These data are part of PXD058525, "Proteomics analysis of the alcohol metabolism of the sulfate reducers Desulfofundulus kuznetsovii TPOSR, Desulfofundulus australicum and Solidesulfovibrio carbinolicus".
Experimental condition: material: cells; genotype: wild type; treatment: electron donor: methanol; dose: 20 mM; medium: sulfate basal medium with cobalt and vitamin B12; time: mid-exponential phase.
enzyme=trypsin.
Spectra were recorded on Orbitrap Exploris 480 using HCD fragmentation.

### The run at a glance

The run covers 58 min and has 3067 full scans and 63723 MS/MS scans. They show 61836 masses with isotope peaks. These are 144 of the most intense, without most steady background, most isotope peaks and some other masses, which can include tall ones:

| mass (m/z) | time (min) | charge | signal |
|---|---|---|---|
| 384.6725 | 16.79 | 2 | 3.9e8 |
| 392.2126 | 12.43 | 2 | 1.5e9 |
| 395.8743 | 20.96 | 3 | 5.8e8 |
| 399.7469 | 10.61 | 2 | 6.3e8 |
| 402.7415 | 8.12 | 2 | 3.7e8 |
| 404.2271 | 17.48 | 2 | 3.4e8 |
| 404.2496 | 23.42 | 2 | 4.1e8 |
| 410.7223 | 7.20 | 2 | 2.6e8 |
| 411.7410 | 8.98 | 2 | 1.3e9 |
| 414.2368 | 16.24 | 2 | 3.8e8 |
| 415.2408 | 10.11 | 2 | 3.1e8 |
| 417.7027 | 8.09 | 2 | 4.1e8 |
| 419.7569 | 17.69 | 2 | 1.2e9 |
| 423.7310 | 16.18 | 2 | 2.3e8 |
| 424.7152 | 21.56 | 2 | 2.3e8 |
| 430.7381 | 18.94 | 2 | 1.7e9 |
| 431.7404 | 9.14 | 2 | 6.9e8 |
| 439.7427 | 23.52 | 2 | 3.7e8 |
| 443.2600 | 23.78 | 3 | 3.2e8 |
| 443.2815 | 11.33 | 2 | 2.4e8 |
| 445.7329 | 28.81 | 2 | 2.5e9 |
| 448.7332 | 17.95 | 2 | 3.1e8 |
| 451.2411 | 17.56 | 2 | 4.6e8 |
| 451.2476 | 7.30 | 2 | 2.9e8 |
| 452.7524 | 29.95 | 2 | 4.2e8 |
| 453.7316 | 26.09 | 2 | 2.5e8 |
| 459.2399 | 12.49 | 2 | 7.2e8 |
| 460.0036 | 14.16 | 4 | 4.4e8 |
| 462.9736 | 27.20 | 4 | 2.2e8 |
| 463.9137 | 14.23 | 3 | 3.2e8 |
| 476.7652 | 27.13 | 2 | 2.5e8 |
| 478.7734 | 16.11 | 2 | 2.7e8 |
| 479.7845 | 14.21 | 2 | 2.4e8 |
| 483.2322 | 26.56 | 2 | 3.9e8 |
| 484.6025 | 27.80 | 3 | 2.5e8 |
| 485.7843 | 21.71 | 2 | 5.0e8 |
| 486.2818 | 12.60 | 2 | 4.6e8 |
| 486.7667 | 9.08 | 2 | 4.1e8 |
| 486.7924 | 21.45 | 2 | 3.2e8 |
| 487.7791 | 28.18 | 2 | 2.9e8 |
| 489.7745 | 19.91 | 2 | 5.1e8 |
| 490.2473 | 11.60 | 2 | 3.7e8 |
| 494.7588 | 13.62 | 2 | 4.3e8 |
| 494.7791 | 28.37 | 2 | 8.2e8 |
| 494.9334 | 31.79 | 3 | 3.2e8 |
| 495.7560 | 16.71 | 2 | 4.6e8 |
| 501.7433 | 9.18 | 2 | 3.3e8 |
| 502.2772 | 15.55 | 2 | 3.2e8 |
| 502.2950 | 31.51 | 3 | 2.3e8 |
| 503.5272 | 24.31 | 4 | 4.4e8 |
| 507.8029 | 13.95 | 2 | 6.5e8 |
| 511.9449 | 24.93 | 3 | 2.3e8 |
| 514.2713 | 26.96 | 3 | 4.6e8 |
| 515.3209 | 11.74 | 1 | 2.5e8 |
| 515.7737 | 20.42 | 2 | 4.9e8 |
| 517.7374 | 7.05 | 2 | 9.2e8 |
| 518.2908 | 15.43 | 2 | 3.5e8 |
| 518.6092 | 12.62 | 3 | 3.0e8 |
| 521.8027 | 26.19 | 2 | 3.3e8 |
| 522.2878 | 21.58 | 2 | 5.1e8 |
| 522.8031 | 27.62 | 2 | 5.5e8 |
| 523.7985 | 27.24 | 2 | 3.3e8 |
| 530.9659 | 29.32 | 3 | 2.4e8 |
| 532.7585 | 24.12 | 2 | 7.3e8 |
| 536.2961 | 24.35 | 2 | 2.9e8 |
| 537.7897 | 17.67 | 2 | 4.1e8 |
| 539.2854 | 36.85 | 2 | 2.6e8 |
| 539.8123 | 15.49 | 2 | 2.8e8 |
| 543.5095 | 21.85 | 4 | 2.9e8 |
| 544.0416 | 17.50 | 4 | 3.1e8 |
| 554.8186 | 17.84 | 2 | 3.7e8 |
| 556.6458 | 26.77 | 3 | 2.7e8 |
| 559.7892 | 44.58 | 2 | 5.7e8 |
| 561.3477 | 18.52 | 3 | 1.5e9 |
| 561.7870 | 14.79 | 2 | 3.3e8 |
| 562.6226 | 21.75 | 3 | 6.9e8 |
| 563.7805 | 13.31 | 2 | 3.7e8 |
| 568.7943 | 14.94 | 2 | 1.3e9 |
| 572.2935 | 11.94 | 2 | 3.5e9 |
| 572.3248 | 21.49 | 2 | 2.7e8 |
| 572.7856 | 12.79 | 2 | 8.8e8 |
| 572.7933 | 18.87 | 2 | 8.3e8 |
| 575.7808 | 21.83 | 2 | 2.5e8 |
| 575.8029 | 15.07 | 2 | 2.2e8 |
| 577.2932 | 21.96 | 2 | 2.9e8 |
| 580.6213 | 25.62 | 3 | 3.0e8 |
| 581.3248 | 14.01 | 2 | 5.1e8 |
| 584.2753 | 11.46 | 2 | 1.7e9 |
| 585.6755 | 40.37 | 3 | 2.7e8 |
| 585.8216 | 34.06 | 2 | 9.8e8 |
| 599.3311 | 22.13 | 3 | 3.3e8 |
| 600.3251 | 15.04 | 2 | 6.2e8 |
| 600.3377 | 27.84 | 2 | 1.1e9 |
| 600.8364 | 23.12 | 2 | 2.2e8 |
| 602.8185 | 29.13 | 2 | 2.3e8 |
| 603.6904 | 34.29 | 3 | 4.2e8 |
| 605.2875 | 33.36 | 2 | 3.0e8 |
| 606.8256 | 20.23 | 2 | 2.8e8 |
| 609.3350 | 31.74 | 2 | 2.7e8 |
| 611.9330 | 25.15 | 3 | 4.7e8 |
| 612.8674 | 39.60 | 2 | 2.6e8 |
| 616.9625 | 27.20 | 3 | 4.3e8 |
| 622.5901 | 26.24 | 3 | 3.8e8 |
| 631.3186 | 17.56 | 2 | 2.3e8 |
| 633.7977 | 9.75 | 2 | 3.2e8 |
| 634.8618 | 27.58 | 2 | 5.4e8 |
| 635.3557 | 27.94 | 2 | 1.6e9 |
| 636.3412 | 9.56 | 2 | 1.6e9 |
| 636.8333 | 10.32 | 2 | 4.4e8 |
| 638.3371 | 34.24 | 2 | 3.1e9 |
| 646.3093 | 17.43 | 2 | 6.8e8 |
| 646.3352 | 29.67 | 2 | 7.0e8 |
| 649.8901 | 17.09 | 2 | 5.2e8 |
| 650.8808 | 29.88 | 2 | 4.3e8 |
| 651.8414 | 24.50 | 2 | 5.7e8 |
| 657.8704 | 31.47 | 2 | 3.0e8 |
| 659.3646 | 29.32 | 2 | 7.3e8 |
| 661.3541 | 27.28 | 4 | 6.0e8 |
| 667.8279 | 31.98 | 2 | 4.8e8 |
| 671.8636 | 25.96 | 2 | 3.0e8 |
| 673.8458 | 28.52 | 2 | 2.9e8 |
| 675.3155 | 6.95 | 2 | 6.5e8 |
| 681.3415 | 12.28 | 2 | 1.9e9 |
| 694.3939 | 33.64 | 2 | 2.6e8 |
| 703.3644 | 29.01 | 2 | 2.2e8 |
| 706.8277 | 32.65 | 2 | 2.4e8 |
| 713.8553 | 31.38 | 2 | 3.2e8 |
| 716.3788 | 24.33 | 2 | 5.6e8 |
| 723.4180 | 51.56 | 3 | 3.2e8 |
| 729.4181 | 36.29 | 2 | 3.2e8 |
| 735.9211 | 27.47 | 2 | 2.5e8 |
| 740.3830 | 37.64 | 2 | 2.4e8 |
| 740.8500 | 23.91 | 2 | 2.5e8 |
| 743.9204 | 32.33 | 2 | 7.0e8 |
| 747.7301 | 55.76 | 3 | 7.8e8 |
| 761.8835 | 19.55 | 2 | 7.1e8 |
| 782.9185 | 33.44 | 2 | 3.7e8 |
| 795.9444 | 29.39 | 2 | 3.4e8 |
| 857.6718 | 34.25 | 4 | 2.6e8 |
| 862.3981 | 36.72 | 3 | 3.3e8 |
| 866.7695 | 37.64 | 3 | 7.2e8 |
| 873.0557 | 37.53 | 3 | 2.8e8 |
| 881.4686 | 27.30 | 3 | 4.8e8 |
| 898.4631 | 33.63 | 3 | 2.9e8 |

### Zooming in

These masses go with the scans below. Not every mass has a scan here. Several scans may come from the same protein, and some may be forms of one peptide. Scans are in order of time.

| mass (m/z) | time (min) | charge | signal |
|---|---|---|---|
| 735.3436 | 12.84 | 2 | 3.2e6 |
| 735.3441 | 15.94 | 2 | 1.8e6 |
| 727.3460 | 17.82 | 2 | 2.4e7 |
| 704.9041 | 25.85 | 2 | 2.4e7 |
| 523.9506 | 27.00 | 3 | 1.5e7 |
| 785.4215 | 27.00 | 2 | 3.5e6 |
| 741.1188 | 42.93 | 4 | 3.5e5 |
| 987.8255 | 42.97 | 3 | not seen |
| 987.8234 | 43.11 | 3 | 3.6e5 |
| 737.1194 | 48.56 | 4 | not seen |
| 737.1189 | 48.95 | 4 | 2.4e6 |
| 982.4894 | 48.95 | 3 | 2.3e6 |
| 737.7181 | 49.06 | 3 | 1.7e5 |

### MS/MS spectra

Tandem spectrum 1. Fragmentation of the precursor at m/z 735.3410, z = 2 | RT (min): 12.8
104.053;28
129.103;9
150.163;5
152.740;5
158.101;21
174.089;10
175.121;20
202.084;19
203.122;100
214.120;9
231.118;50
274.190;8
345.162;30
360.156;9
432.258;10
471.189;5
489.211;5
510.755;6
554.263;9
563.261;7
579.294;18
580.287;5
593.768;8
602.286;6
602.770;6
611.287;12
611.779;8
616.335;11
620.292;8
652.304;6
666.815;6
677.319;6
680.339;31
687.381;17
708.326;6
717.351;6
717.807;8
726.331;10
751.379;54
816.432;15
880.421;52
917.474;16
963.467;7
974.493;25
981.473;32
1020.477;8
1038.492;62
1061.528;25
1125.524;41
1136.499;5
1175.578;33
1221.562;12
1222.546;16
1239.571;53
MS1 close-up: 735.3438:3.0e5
Suggested sequence: MVNSGTEATM(ox)SAVR (confident, 99%)
Fragment assignments: 104.05 is immonium M; 174.09 is int(NS-CO); 175.12 is y1; 202.08 is int(NS); 203.12 is a2; 214.12 is int(VN); 231.12 is b2; 274.19 is y2; 345.16 is b3; 432.26 is y4; 489.21 is b5; 554.26 is y11-H2O^2; 563.26 is y11^2; 579.29 is y5; 611.29 is y12-H2O^2; 611.78 is y12-NH3^2; 620.29 is y12^2; 680.34 is y6; 687.38 is y7-CH4SO; 726.33 is prec-H2O^2; 751.38 is y7; 880.42 is y8; 917.47 is y9-CH4SO; 963.47 is y9-H2O; 974.49 is y10-CH4SO; 981.47 is y9; 1020.48 is y10-H2O; 1038.49 is y10; 1061.53 is y11-CH4SO; 1125.52 is y11; 1175.58 is y12-CH4SO; 1221.56 is y12-H2O; 1222.55 is y12-NH3; 1239.57 is y12

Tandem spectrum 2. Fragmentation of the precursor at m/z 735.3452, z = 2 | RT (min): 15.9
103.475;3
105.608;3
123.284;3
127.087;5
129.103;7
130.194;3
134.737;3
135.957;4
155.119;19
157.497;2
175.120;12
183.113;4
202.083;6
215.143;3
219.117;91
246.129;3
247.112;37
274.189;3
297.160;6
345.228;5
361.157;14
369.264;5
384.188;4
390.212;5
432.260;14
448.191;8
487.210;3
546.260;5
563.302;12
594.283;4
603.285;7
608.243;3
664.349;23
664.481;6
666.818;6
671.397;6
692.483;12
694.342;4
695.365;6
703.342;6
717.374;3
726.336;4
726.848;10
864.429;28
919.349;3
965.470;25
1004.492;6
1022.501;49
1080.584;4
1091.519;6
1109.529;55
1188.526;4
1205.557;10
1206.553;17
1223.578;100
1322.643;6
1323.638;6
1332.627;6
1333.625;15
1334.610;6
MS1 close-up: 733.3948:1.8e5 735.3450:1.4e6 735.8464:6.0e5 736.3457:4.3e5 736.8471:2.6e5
The same precursor as scan 1, but 3 min later. A modification may sit on another residue here, which would move the fragments between the two sites. Recurring here: that scan's y1, y2 and y4.
Suggested sequence: M(ox)VNSGTEATMSAVR (confident, 99%)
Fragment assignments: 175.12 is y1; 183.11 is b2-CH4SO; 202.08 is int(NS); 219.12 is a2; 247.11 is b2; 274.19 is y2; 297.16 is b3-CH4SO; 345.23 is y3; 361.16 is b3; 384.19 is b4-CH4SO; 432.26 is y4; 448.19 is b4; 546.26 is y11-H2O^2; 563.30 is y5; 603.29 is y12-H2O^2; 664.35 is y6; 703.34 is prec-CH4SO^2; 717.37 is y7-H2O; 726.34 is prec-H2O^2; 864.43 is y8; 1004.49 is y10-H2O; 1022.50 is y10; 1091.52 is y11-H2O; 1109.53 is y11; 1205.56 is y12-H2O; 1206.55 is y12-NH3; 1223.58 is y12; 1322.64 is y13; 1323.64 is y13 isotope

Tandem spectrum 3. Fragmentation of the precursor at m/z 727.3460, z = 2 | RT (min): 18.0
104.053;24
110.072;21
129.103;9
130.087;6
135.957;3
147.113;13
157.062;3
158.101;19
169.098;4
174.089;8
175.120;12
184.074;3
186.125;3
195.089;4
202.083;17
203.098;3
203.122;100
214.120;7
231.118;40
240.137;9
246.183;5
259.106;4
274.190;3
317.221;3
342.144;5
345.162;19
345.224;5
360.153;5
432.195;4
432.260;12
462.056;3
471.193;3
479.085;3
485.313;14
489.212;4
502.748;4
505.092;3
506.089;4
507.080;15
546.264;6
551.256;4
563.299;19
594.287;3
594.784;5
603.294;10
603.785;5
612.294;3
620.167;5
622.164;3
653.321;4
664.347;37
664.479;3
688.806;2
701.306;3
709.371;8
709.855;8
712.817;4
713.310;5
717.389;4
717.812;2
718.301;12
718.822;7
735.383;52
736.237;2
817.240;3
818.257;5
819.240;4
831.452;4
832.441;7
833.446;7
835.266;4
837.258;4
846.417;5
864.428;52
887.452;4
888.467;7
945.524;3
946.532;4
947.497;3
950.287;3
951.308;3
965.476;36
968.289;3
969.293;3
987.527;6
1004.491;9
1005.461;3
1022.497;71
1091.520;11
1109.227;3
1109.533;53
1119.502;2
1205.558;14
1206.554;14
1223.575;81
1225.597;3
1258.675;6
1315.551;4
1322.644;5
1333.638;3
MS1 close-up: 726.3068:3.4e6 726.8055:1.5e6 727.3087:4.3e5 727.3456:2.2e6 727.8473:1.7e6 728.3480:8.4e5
Against scan 1, this peptide measures about 15.99 Da lighter. Shared peaks include scan 1's b2, b3, b5, y1, y2 and y4. Moved by the same mass: that scan's y5 to 563.30, y6 to 664.35, y7 to 735.38, y8 to 864.43, y9 to 965.48.
Suggested sequence: MVNSGTEATMSAVR (confident, 99%)
Fragment assignments: 104.05 is immonium M; 174.09 is int(NS-CO); 175.12 is y1; 184.07 is int(NS-H2O); 186.13 is int(VN-CO); 202.08 is int(NS); 203.12 is a2; 214.12 is int(VN); 231.12 is b2; 259.11 is int(NSG); 274.19 is y2; 345.16 is b3; 345.22 is y3; 360.15 is int(NSGT); 432.20 is b4; 432.26 is y4; 489.21 is b5; 502.75 is y10-H2O^2; 563.30 is y5; 603.29 is y12-H2O^2; 603.79 is y12-NH3^2; 612.29 is y12^2; 653.32 is y13-NH3^2; 664.35 is y6; 735.38 is y7; 846.42 is y8-H2O; 864.43 is y8; 965.48 is y9; 1004.49 is y10-H2O; 1005.46 is y10-NH3; 1022.50 is y10; 1091.52 is y11-H2O; 1109.53 is y11; 1205.56 is y12-H2O; 1206.55 is y12-NH3; 1223.58 is y12; 1322.64 is y13

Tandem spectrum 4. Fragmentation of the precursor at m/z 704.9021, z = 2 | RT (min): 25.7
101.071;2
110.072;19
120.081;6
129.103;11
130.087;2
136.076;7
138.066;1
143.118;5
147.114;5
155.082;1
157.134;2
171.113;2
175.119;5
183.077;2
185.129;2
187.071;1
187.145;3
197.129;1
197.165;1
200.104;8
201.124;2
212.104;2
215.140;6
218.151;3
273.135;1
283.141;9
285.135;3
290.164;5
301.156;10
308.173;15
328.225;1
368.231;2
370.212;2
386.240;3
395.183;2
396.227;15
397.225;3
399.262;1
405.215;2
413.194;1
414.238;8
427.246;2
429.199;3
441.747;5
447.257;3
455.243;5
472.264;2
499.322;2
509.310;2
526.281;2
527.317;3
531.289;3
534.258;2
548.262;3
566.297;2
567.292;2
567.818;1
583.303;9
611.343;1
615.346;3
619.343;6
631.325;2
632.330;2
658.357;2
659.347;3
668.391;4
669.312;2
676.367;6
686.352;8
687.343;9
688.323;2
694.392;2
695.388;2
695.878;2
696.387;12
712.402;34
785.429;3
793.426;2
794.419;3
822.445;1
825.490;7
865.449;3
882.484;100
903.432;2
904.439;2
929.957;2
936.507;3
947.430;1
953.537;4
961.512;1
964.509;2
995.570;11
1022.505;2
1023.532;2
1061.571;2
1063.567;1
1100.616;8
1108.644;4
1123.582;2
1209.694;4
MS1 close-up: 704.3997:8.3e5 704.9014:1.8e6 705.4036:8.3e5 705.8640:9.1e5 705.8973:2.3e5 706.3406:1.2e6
Suggested sequence: AQTLIPGGVNSPVR (fairly confident, 90%)
Fragment assignments: 101.07 is immonium Q; 155.08 is int(PG); 175.12 is y1; 183.08 is b2-NH3; 187.15 is int(TL-CO); 197.13 is int(PV); 200.10 is b2; 212.10 is int(PGG); 215.14 is int(TL); 283.14 is b3-H2O; 301.16 is b3; 328.23 is int(TLI); 386.24 is a4; 396.23 is b4-H2O; 414.24 is b4; 441.75 is y9^2; 509.31 is b5-H2O; 527.32 is b5; 696.39 is prec-NH3^2; 785.43 is y8; 865.45 is y9-NH3; 882.48 is y9; 995.57 is y10; 1108.64 is y11; 1209.69 is y12
Likely interfering peptide: GLHFQLPPATQAK (2+), giving 147.11 is y1; 171.11 is b2; 218.15 is y2; 308.17 is b3; 447.26 is y4; 455.24 is b4; 583.30 is b5; 615.35 is y6; 712.40 is y7; 825.49 is y8; 1100.62 is y10

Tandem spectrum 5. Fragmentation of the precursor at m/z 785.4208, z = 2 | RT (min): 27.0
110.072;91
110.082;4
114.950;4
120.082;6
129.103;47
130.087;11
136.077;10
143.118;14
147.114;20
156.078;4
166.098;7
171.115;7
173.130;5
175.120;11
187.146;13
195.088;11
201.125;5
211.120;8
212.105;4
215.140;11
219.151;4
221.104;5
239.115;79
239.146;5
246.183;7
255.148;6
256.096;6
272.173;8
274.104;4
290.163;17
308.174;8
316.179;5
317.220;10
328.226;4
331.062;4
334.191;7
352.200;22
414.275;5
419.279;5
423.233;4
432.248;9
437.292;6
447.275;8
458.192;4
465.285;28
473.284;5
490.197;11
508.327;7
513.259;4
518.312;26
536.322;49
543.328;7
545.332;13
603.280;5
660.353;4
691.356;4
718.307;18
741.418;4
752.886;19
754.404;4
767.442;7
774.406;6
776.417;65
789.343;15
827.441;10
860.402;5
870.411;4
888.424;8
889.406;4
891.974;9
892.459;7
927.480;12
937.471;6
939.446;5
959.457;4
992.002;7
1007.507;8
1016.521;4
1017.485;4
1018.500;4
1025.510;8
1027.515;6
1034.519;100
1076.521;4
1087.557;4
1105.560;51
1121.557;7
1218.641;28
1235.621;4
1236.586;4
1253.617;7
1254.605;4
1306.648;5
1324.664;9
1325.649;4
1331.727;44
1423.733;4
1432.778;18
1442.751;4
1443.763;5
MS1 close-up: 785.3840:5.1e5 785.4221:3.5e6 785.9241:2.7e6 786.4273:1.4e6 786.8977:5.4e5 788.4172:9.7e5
Suggested sequence: HTLLAPYNDLDAVK (confident, 99%)
Fragment assignments: 110.07 is immonium H; 129.10 is y1-H2O; 130.09 is y1-NH3; 136.08 is immonium Y; 143.12 is int(AV-CO); 147.11 is y1; 171.12 is int(AV); 187.15 is int(TL-CO); 211.12 is a2; 215.14 is int(TL); 221.10 is b2-H2O; 239.12 is b2; 246.18 is y2; 317.22 is y3; 328.23 is int(TLL); 334.19 is b3-H2O; 352.20 is b3; 432.25 is y4; 437.29 is a4; 447.28 is b4-H2O; 458.19 is int(NDLD); 465.29 is b4; 490.20 is int(PYND); 508.33 is a5; 513.26 is b9^2; 518.31 is b5-H2O; 536.32 is b5; 545.33 is y5; 603.28 is int(PYNDL); 660.35 is y6; 718.31 is int(PYNDLD); 774.41 is y7; 776.42 is prec-H2O^2; 937.47 is y8; 1007.51 is b9-H2O; 1017.49 is y9-NH3; 1025.51 is b9; 1034.52 is y9; 1087.56 is y10-H2O; 1105.56 is y10; 1218.64 is y11; 1235.62 is b11-H2O; 1236.59 is b11-NH3; 1253.62 is b11; 1306.65 is b12-H2O; 1324.66 is b12; 1331.73 is y12; 1423.73 is b13; 1432.78 is y13

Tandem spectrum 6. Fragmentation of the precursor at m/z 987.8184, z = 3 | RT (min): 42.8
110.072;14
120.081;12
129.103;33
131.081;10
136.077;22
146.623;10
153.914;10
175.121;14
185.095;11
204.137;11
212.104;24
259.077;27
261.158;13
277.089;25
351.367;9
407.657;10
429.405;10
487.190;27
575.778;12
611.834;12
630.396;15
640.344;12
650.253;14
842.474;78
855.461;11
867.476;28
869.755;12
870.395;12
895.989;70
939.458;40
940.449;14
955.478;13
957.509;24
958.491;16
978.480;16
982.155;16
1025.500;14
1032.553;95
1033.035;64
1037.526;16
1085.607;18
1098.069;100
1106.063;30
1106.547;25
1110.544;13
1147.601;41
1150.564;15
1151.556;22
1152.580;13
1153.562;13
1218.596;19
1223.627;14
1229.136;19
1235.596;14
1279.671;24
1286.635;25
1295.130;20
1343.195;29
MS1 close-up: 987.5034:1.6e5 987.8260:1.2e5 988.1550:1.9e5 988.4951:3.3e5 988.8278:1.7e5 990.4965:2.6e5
Suggested sequence: EM(ox)LDYVMSWGPMLLGHKDPDVTAAIR (confident, 99%)
Fragment assignments: 110.07 is immonium H; 136.08 is immonium Y; 175.12 is y1; 259.08 is b2-H2O; 277.09 is b2; 487.19 is b4-H2O; 611.83 is y11^2; 630.40 is y6; 640.34 is y12^2; 650.25 is b5-H2O; 842.47 is y8; 867.48 is y16^2; 895.99 is y17^2; 957.51 is y9; 982.16 is prec-NH3^3; 1032.55 is y19^2; 1085.61 is y10; 1098.07 is y20^2; 1147.60 is y21^2; 1229.14 is y22^2; 1279.67 is y12; 1286.64 is y23^2; 1343.20 is y24^2

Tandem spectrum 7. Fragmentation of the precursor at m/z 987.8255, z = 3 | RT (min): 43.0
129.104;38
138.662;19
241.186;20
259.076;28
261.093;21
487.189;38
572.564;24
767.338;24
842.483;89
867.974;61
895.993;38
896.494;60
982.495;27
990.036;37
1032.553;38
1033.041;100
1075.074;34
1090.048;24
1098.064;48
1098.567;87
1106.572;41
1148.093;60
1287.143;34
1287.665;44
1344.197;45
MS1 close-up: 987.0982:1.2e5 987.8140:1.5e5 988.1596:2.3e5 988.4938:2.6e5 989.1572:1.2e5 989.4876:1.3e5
The same precursor as scan 6 and at about the same time. Recurring here: that scan's y8, y17^2, y19^2 and y20^2.
Suggested sequence: EM(ox)LDYVMSWGPMLLGHKDPDVTAAIR (tentative, 60%)
Fragment assignments: 259.08 is b2-H2O; 487.19 is b4-H2O; 767.34 is b6; 842.48 is y8; 895.99 is y17^2; 896.49 is y17^2 isotope; 1032.55 is y19^2; 1098.06 is y20^2; 1098.57 is y20^2 isotope

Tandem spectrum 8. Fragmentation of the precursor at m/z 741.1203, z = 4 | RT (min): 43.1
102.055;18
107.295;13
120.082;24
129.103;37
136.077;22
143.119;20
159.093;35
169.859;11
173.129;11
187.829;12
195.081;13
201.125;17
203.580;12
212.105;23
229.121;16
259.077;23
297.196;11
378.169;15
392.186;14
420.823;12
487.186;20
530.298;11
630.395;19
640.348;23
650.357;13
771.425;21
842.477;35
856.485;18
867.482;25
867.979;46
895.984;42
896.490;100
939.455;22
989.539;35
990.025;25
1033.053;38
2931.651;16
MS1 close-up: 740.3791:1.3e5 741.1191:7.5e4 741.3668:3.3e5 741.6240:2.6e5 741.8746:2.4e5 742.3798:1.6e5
The same neutral mass as scan 6, in a different charge state and at about the same time. The peaks in common include scan 6's y6, y8, y12^2, y16^2 and y17^2.
Suggested sequence: EM(ox)LDYVMSWGPMLLGHKDPDVTAAIR (tentative, 60%)
Fragment assignments: 102.06 is a1; 136.08 is immonium Y; 159.09 is immonium W; 259.08 is b2-H2O; 378.17 is int(DYV); 392.19 is int(LDY); 487.19 is b4-H2O; 630.40 is y6; 640.35 is y12^2; 842.48 is y8; 867.48 is y16^2; 867.98 is y16^2 isotope; 895.98 is y17^2

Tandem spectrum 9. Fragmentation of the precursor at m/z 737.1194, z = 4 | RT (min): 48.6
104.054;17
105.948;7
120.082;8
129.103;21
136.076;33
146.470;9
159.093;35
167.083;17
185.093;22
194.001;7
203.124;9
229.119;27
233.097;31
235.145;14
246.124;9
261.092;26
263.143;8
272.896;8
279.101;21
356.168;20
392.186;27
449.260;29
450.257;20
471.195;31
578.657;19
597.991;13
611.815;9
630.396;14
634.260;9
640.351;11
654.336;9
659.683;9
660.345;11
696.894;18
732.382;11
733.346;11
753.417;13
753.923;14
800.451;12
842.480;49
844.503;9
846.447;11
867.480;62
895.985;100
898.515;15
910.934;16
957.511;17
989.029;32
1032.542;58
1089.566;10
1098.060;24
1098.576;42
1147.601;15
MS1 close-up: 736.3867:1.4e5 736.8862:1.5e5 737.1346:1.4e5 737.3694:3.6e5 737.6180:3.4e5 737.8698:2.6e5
Relative to scan 6, this peptide measures about 15.98 Da lighter. Recurring here: scan 6's y8, y9, y12^2, y16^2, y17^2, y19^2, y20^2 and y21^2.
Suggested sequence: EMLDYVMSWGPMLLGHKDPDVTAAIR (confident, 99%)
Fragment assignments: 104.05 is immonium M; 136.08 is immonium Y; 159.09 is immonium W; 229.12 is int(LD); 233.10 is a2; 235.15 is int(YV-CO); 261.09 is b2; 263.14 is int(YV); 279.10 is int(DY); 356.17 is b3-H2O; 392.19 is int(LDY); 471.20 is b4-H2O; 578.66 is y16^3; 630.40 is y6; 634.26 is b5-H2O; 640.35 is y12^2; 659.68 is y18^3; 696.89 is y13^2; 732.38 is y20^3; 753.42 is y14^2; 753.92 is y14^2 isotope; 842.48 is y8; 867.48 is y16^2; 895.99 is y17^2; 957.51 is y9; 989.03 is y18^2; 1032.54 is y19^2; 1089.57 is y20-NH3^2; 1098.06 is y20^2; 1147.60 is y21^2

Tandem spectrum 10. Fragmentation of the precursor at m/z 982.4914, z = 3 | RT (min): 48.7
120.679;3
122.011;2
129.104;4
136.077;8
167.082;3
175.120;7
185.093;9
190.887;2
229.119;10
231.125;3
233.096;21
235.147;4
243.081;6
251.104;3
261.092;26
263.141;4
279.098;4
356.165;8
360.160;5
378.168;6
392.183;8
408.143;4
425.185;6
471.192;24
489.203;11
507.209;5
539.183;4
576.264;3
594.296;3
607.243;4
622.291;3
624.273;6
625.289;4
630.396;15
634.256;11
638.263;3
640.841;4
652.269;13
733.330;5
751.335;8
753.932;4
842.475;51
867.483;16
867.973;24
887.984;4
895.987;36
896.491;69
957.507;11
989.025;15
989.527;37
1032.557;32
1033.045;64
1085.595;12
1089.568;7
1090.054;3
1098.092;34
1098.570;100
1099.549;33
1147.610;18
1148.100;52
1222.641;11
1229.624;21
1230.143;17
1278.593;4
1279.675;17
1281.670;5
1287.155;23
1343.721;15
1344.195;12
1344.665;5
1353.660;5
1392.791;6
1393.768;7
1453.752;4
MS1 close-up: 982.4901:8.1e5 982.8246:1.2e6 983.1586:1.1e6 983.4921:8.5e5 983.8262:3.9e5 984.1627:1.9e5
The same neutral mass as scan 9, in a different charge state and at about the same time. The peaks in common include scan 9's y6, y8, y9, y16^2, y17^2, y18^2, y19^2 and y21^2.
Suggested sequence: EMLDYVMSWGPMLLGHKDPDVTAAIR (confident, 99%)
Fragment assignments: 136.08 is immonium Y; 175.12 is y1; 233.10 is a2; 243.08 is b2-H2O; 261.09 is b2; 356.17 is b3-H2O; 360.16 is int(MLD); 378.17 is int(DYV); 392.18 is int(LDY); 471.19 is b4-H2O; 489.20 is b4; 624.27 is a5; 630.40 is y6; 634.26 is b5-H2O; 652.27 is b5; 733.33 is b6-H2O; 751.34 is b6; 842.48 is y8; 867.48 is y16^2; 895.99 is y17^2; 896.49 is y17^2 isotope; 957.51 is y9; 989.03 is y18^2; 1032.56 is y19^2; 1085.60 is y10; 1147.61 is y21^2; 1279.68 is y12

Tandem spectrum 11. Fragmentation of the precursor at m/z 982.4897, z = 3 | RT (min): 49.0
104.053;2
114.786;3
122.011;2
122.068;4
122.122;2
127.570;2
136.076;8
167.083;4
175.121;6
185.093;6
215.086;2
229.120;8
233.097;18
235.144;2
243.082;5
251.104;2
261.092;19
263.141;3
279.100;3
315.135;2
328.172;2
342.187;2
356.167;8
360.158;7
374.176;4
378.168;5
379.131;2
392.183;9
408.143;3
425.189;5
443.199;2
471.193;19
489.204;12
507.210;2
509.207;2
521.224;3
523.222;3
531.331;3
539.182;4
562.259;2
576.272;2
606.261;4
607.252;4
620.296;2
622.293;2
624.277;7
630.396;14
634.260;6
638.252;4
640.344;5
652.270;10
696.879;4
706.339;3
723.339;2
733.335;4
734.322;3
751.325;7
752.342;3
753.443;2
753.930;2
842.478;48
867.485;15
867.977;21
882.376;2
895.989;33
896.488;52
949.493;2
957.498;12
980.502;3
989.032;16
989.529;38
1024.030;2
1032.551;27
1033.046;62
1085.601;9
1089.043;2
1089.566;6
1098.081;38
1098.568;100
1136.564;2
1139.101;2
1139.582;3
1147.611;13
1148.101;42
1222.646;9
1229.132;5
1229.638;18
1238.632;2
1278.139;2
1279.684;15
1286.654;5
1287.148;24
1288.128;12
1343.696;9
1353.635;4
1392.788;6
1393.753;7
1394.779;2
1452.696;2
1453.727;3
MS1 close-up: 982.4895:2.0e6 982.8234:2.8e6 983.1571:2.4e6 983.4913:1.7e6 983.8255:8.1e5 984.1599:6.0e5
The same neutral mass as scan 9, at another charge and at about the same time. The peaks in common include that scan's y12^2, y13^2, y16^2, y17^2, y18^2, y19^2, y20^2 and y21^2.
Suggested sequence: EMLDYVMSWGPMLLGHKDPDVTAAIR (confident, 99%)
Fragment assignments: 104.05 is immonium M; 136.08 is immonium Y; 175.12 is y1; 233.10 is a2; 243.08 is b2-H2O; 261.09 is b2; 342.19 is int(PML); 356.17 is b3-H2O; 360.16 is int(MLD); 374.18 is b3; 378.17 is int(DYV); 392.18 is int(LDY); 471.19 is b4-H2O; 489.20 is b4; 509.21 is int(DYVM); 523.22 is int(MLDY); 531.33 is y5; 624.28 is a5; 630.40 is y6; 634.26 is b5-H2O; 640.34 is y12^2; 652.27 is b5; 696.88 is y13^2; 723.34 is a6; 733.34 is b6-H2O; 751.33 is b6; 753.44 is y14^2; 842.48 is y8; 867.49 is y16^2; 882.38 is b7; 895.99 is y17^2; 896.49 is y17^2 isotope; 957.50 is y9; 980.50 is y18-NH3^2; 989.03 is y18^2; 1024.03 is y19-NH3^2; 1032.55 is y19^2; 1033.05 is y19^2 isotope; 1085.60 is y10; 1089.04 is y20-H2O^2; 1089.57 is y20-NH3^2; 1098.08 is y20^2; 1139.10 is y21-NH3^2; 1147.61 is y21^2; 1222.65 is y11; 1229.13 is y22^2; 1278.14 is y23-NH3^2; 1279.68 is y12; 1286.65 is y23^2; 1392.79 is y13

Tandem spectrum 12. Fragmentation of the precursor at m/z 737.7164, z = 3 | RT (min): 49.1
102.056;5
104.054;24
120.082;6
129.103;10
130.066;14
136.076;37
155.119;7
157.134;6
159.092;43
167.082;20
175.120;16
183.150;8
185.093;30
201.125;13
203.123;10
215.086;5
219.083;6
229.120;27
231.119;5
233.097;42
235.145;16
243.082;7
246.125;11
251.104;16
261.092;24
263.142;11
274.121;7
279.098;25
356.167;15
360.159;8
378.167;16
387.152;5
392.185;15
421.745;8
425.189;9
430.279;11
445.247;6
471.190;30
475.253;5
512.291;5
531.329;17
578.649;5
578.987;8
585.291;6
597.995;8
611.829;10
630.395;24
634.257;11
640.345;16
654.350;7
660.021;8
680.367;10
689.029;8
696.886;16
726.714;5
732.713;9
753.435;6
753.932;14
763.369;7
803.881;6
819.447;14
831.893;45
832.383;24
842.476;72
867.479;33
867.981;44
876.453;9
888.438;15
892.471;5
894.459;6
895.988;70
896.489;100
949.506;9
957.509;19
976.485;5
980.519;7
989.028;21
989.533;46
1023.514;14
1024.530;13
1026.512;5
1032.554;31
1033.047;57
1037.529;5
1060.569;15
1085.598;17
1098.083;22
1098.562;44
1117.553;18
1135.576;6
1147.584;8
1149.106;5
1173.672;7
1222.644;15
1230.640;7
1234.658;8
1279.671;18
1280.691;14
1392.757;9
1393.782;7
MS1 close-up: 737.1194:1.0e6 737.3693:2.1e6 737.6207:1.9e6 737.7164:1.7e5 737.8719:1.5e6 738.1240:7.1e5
Relative to scan 6, the neutral mass is about 750.31 Da lighter. Recurring here: scan 6's y9, y10, y11^2, y12, y12^2, y16^2, y17^2 and y19^2.
Suggested sequence: M(ox)SWGPMLLGHKDPDVTAAIR (leaning, 75%) or MSW(ox)GPMLLGHKDPDVTAAIR (doubtful, 10%)
Too few site-determining ions to place the modification firmly.
Fragment assignments, assuming the first: 104.05 is immonium M; 159.09 is immonium W; 175.12 is y1; 421.75 is y8^2; 430.28 is y4; 512.29 is int(PMLLG); 531.33 is y5; 611.83 is y11^2; 630.40 is y6; 640.35 is y12^2; 696.89 is y13^2; 753.44 is y14^2; 831.89 is b15-H2O^2; 832.38 is b15-NH3^2; 842.48 is y8; 867.48 is y16^2; 867.98 is y16^2 isotope; 895.99 is y17^2; 896.49 is y17^2 isotope; 957.51 is y9; 980.52 is y18-NH3^2; 989.03 is y18^2; 989.53 is y18^2 isotope; 1032.55 is y19^2; 1085.60 is y10; 1222.64 is y11; 1279.67 is y12; 1392.76 is y13

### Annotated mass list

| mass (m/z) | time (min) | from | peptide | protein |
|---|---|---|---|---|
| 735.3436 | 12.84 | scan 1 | MVNSGTEATM(ox)SAVR | hemL |
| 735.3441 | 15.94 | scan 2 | M(ox)VNSGTEATMSAVR | hemL |
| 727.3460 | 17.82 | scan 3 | MVNSGTEATMSAVR | hemL |
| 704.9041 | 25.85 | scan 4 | AQTLIPGGVNSPVR | hemL |
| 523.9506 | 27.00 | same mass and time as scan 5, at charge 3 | HTLLAPYNDLDAVK | hemL |
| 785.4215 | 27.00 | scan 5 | HTLLAPYNDLDAVK | hemL |
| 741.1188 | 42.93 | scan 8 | EM(ox)LDYVMSWGPMLLGHKDPDVTAAIR (uncertain) | hemL, if the peptide is right |
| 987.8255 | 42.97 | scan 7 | EM(ox)LDYVMSWGPMLLGHKDPDVTAAIR (uncertain) | hemL, if the peptide is right |
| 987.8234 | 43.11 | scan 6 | EM(ox)LDYVMSWGPMLLGHKDPDVTAAIR | hemL |
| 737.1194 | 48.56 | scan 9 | EMLDYVMSWGPMLLGHKDPDVTAAIR | hemL |
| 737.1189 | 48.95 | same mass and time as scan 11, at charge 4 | EMLDYVMSWGPMLLGHKDPDVTAAIR | hemL |
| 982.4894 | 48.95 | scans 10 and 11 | EMLDYVMSWGPMLLGHKDPDVTAAIR | hemL |
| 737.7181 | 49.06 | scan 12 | M(ox)SWGPMLLGHKDPDVTAAIR (site uncertain) | hemL |

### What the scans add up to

- Scans 1, 2, 3, 4, 5, 6, 9, 10, 11 and 12: 5 peptides of Glutamate-1-semialdehyde 2,1-aminomutase (hemL, A0A4P6HX69, Solidesulfovibrio carbinolicus). These scans cover residues 11-24, 51-76, 111-124 and 175-188 of its 421 residues. Scans 7 and 8 may belong here too.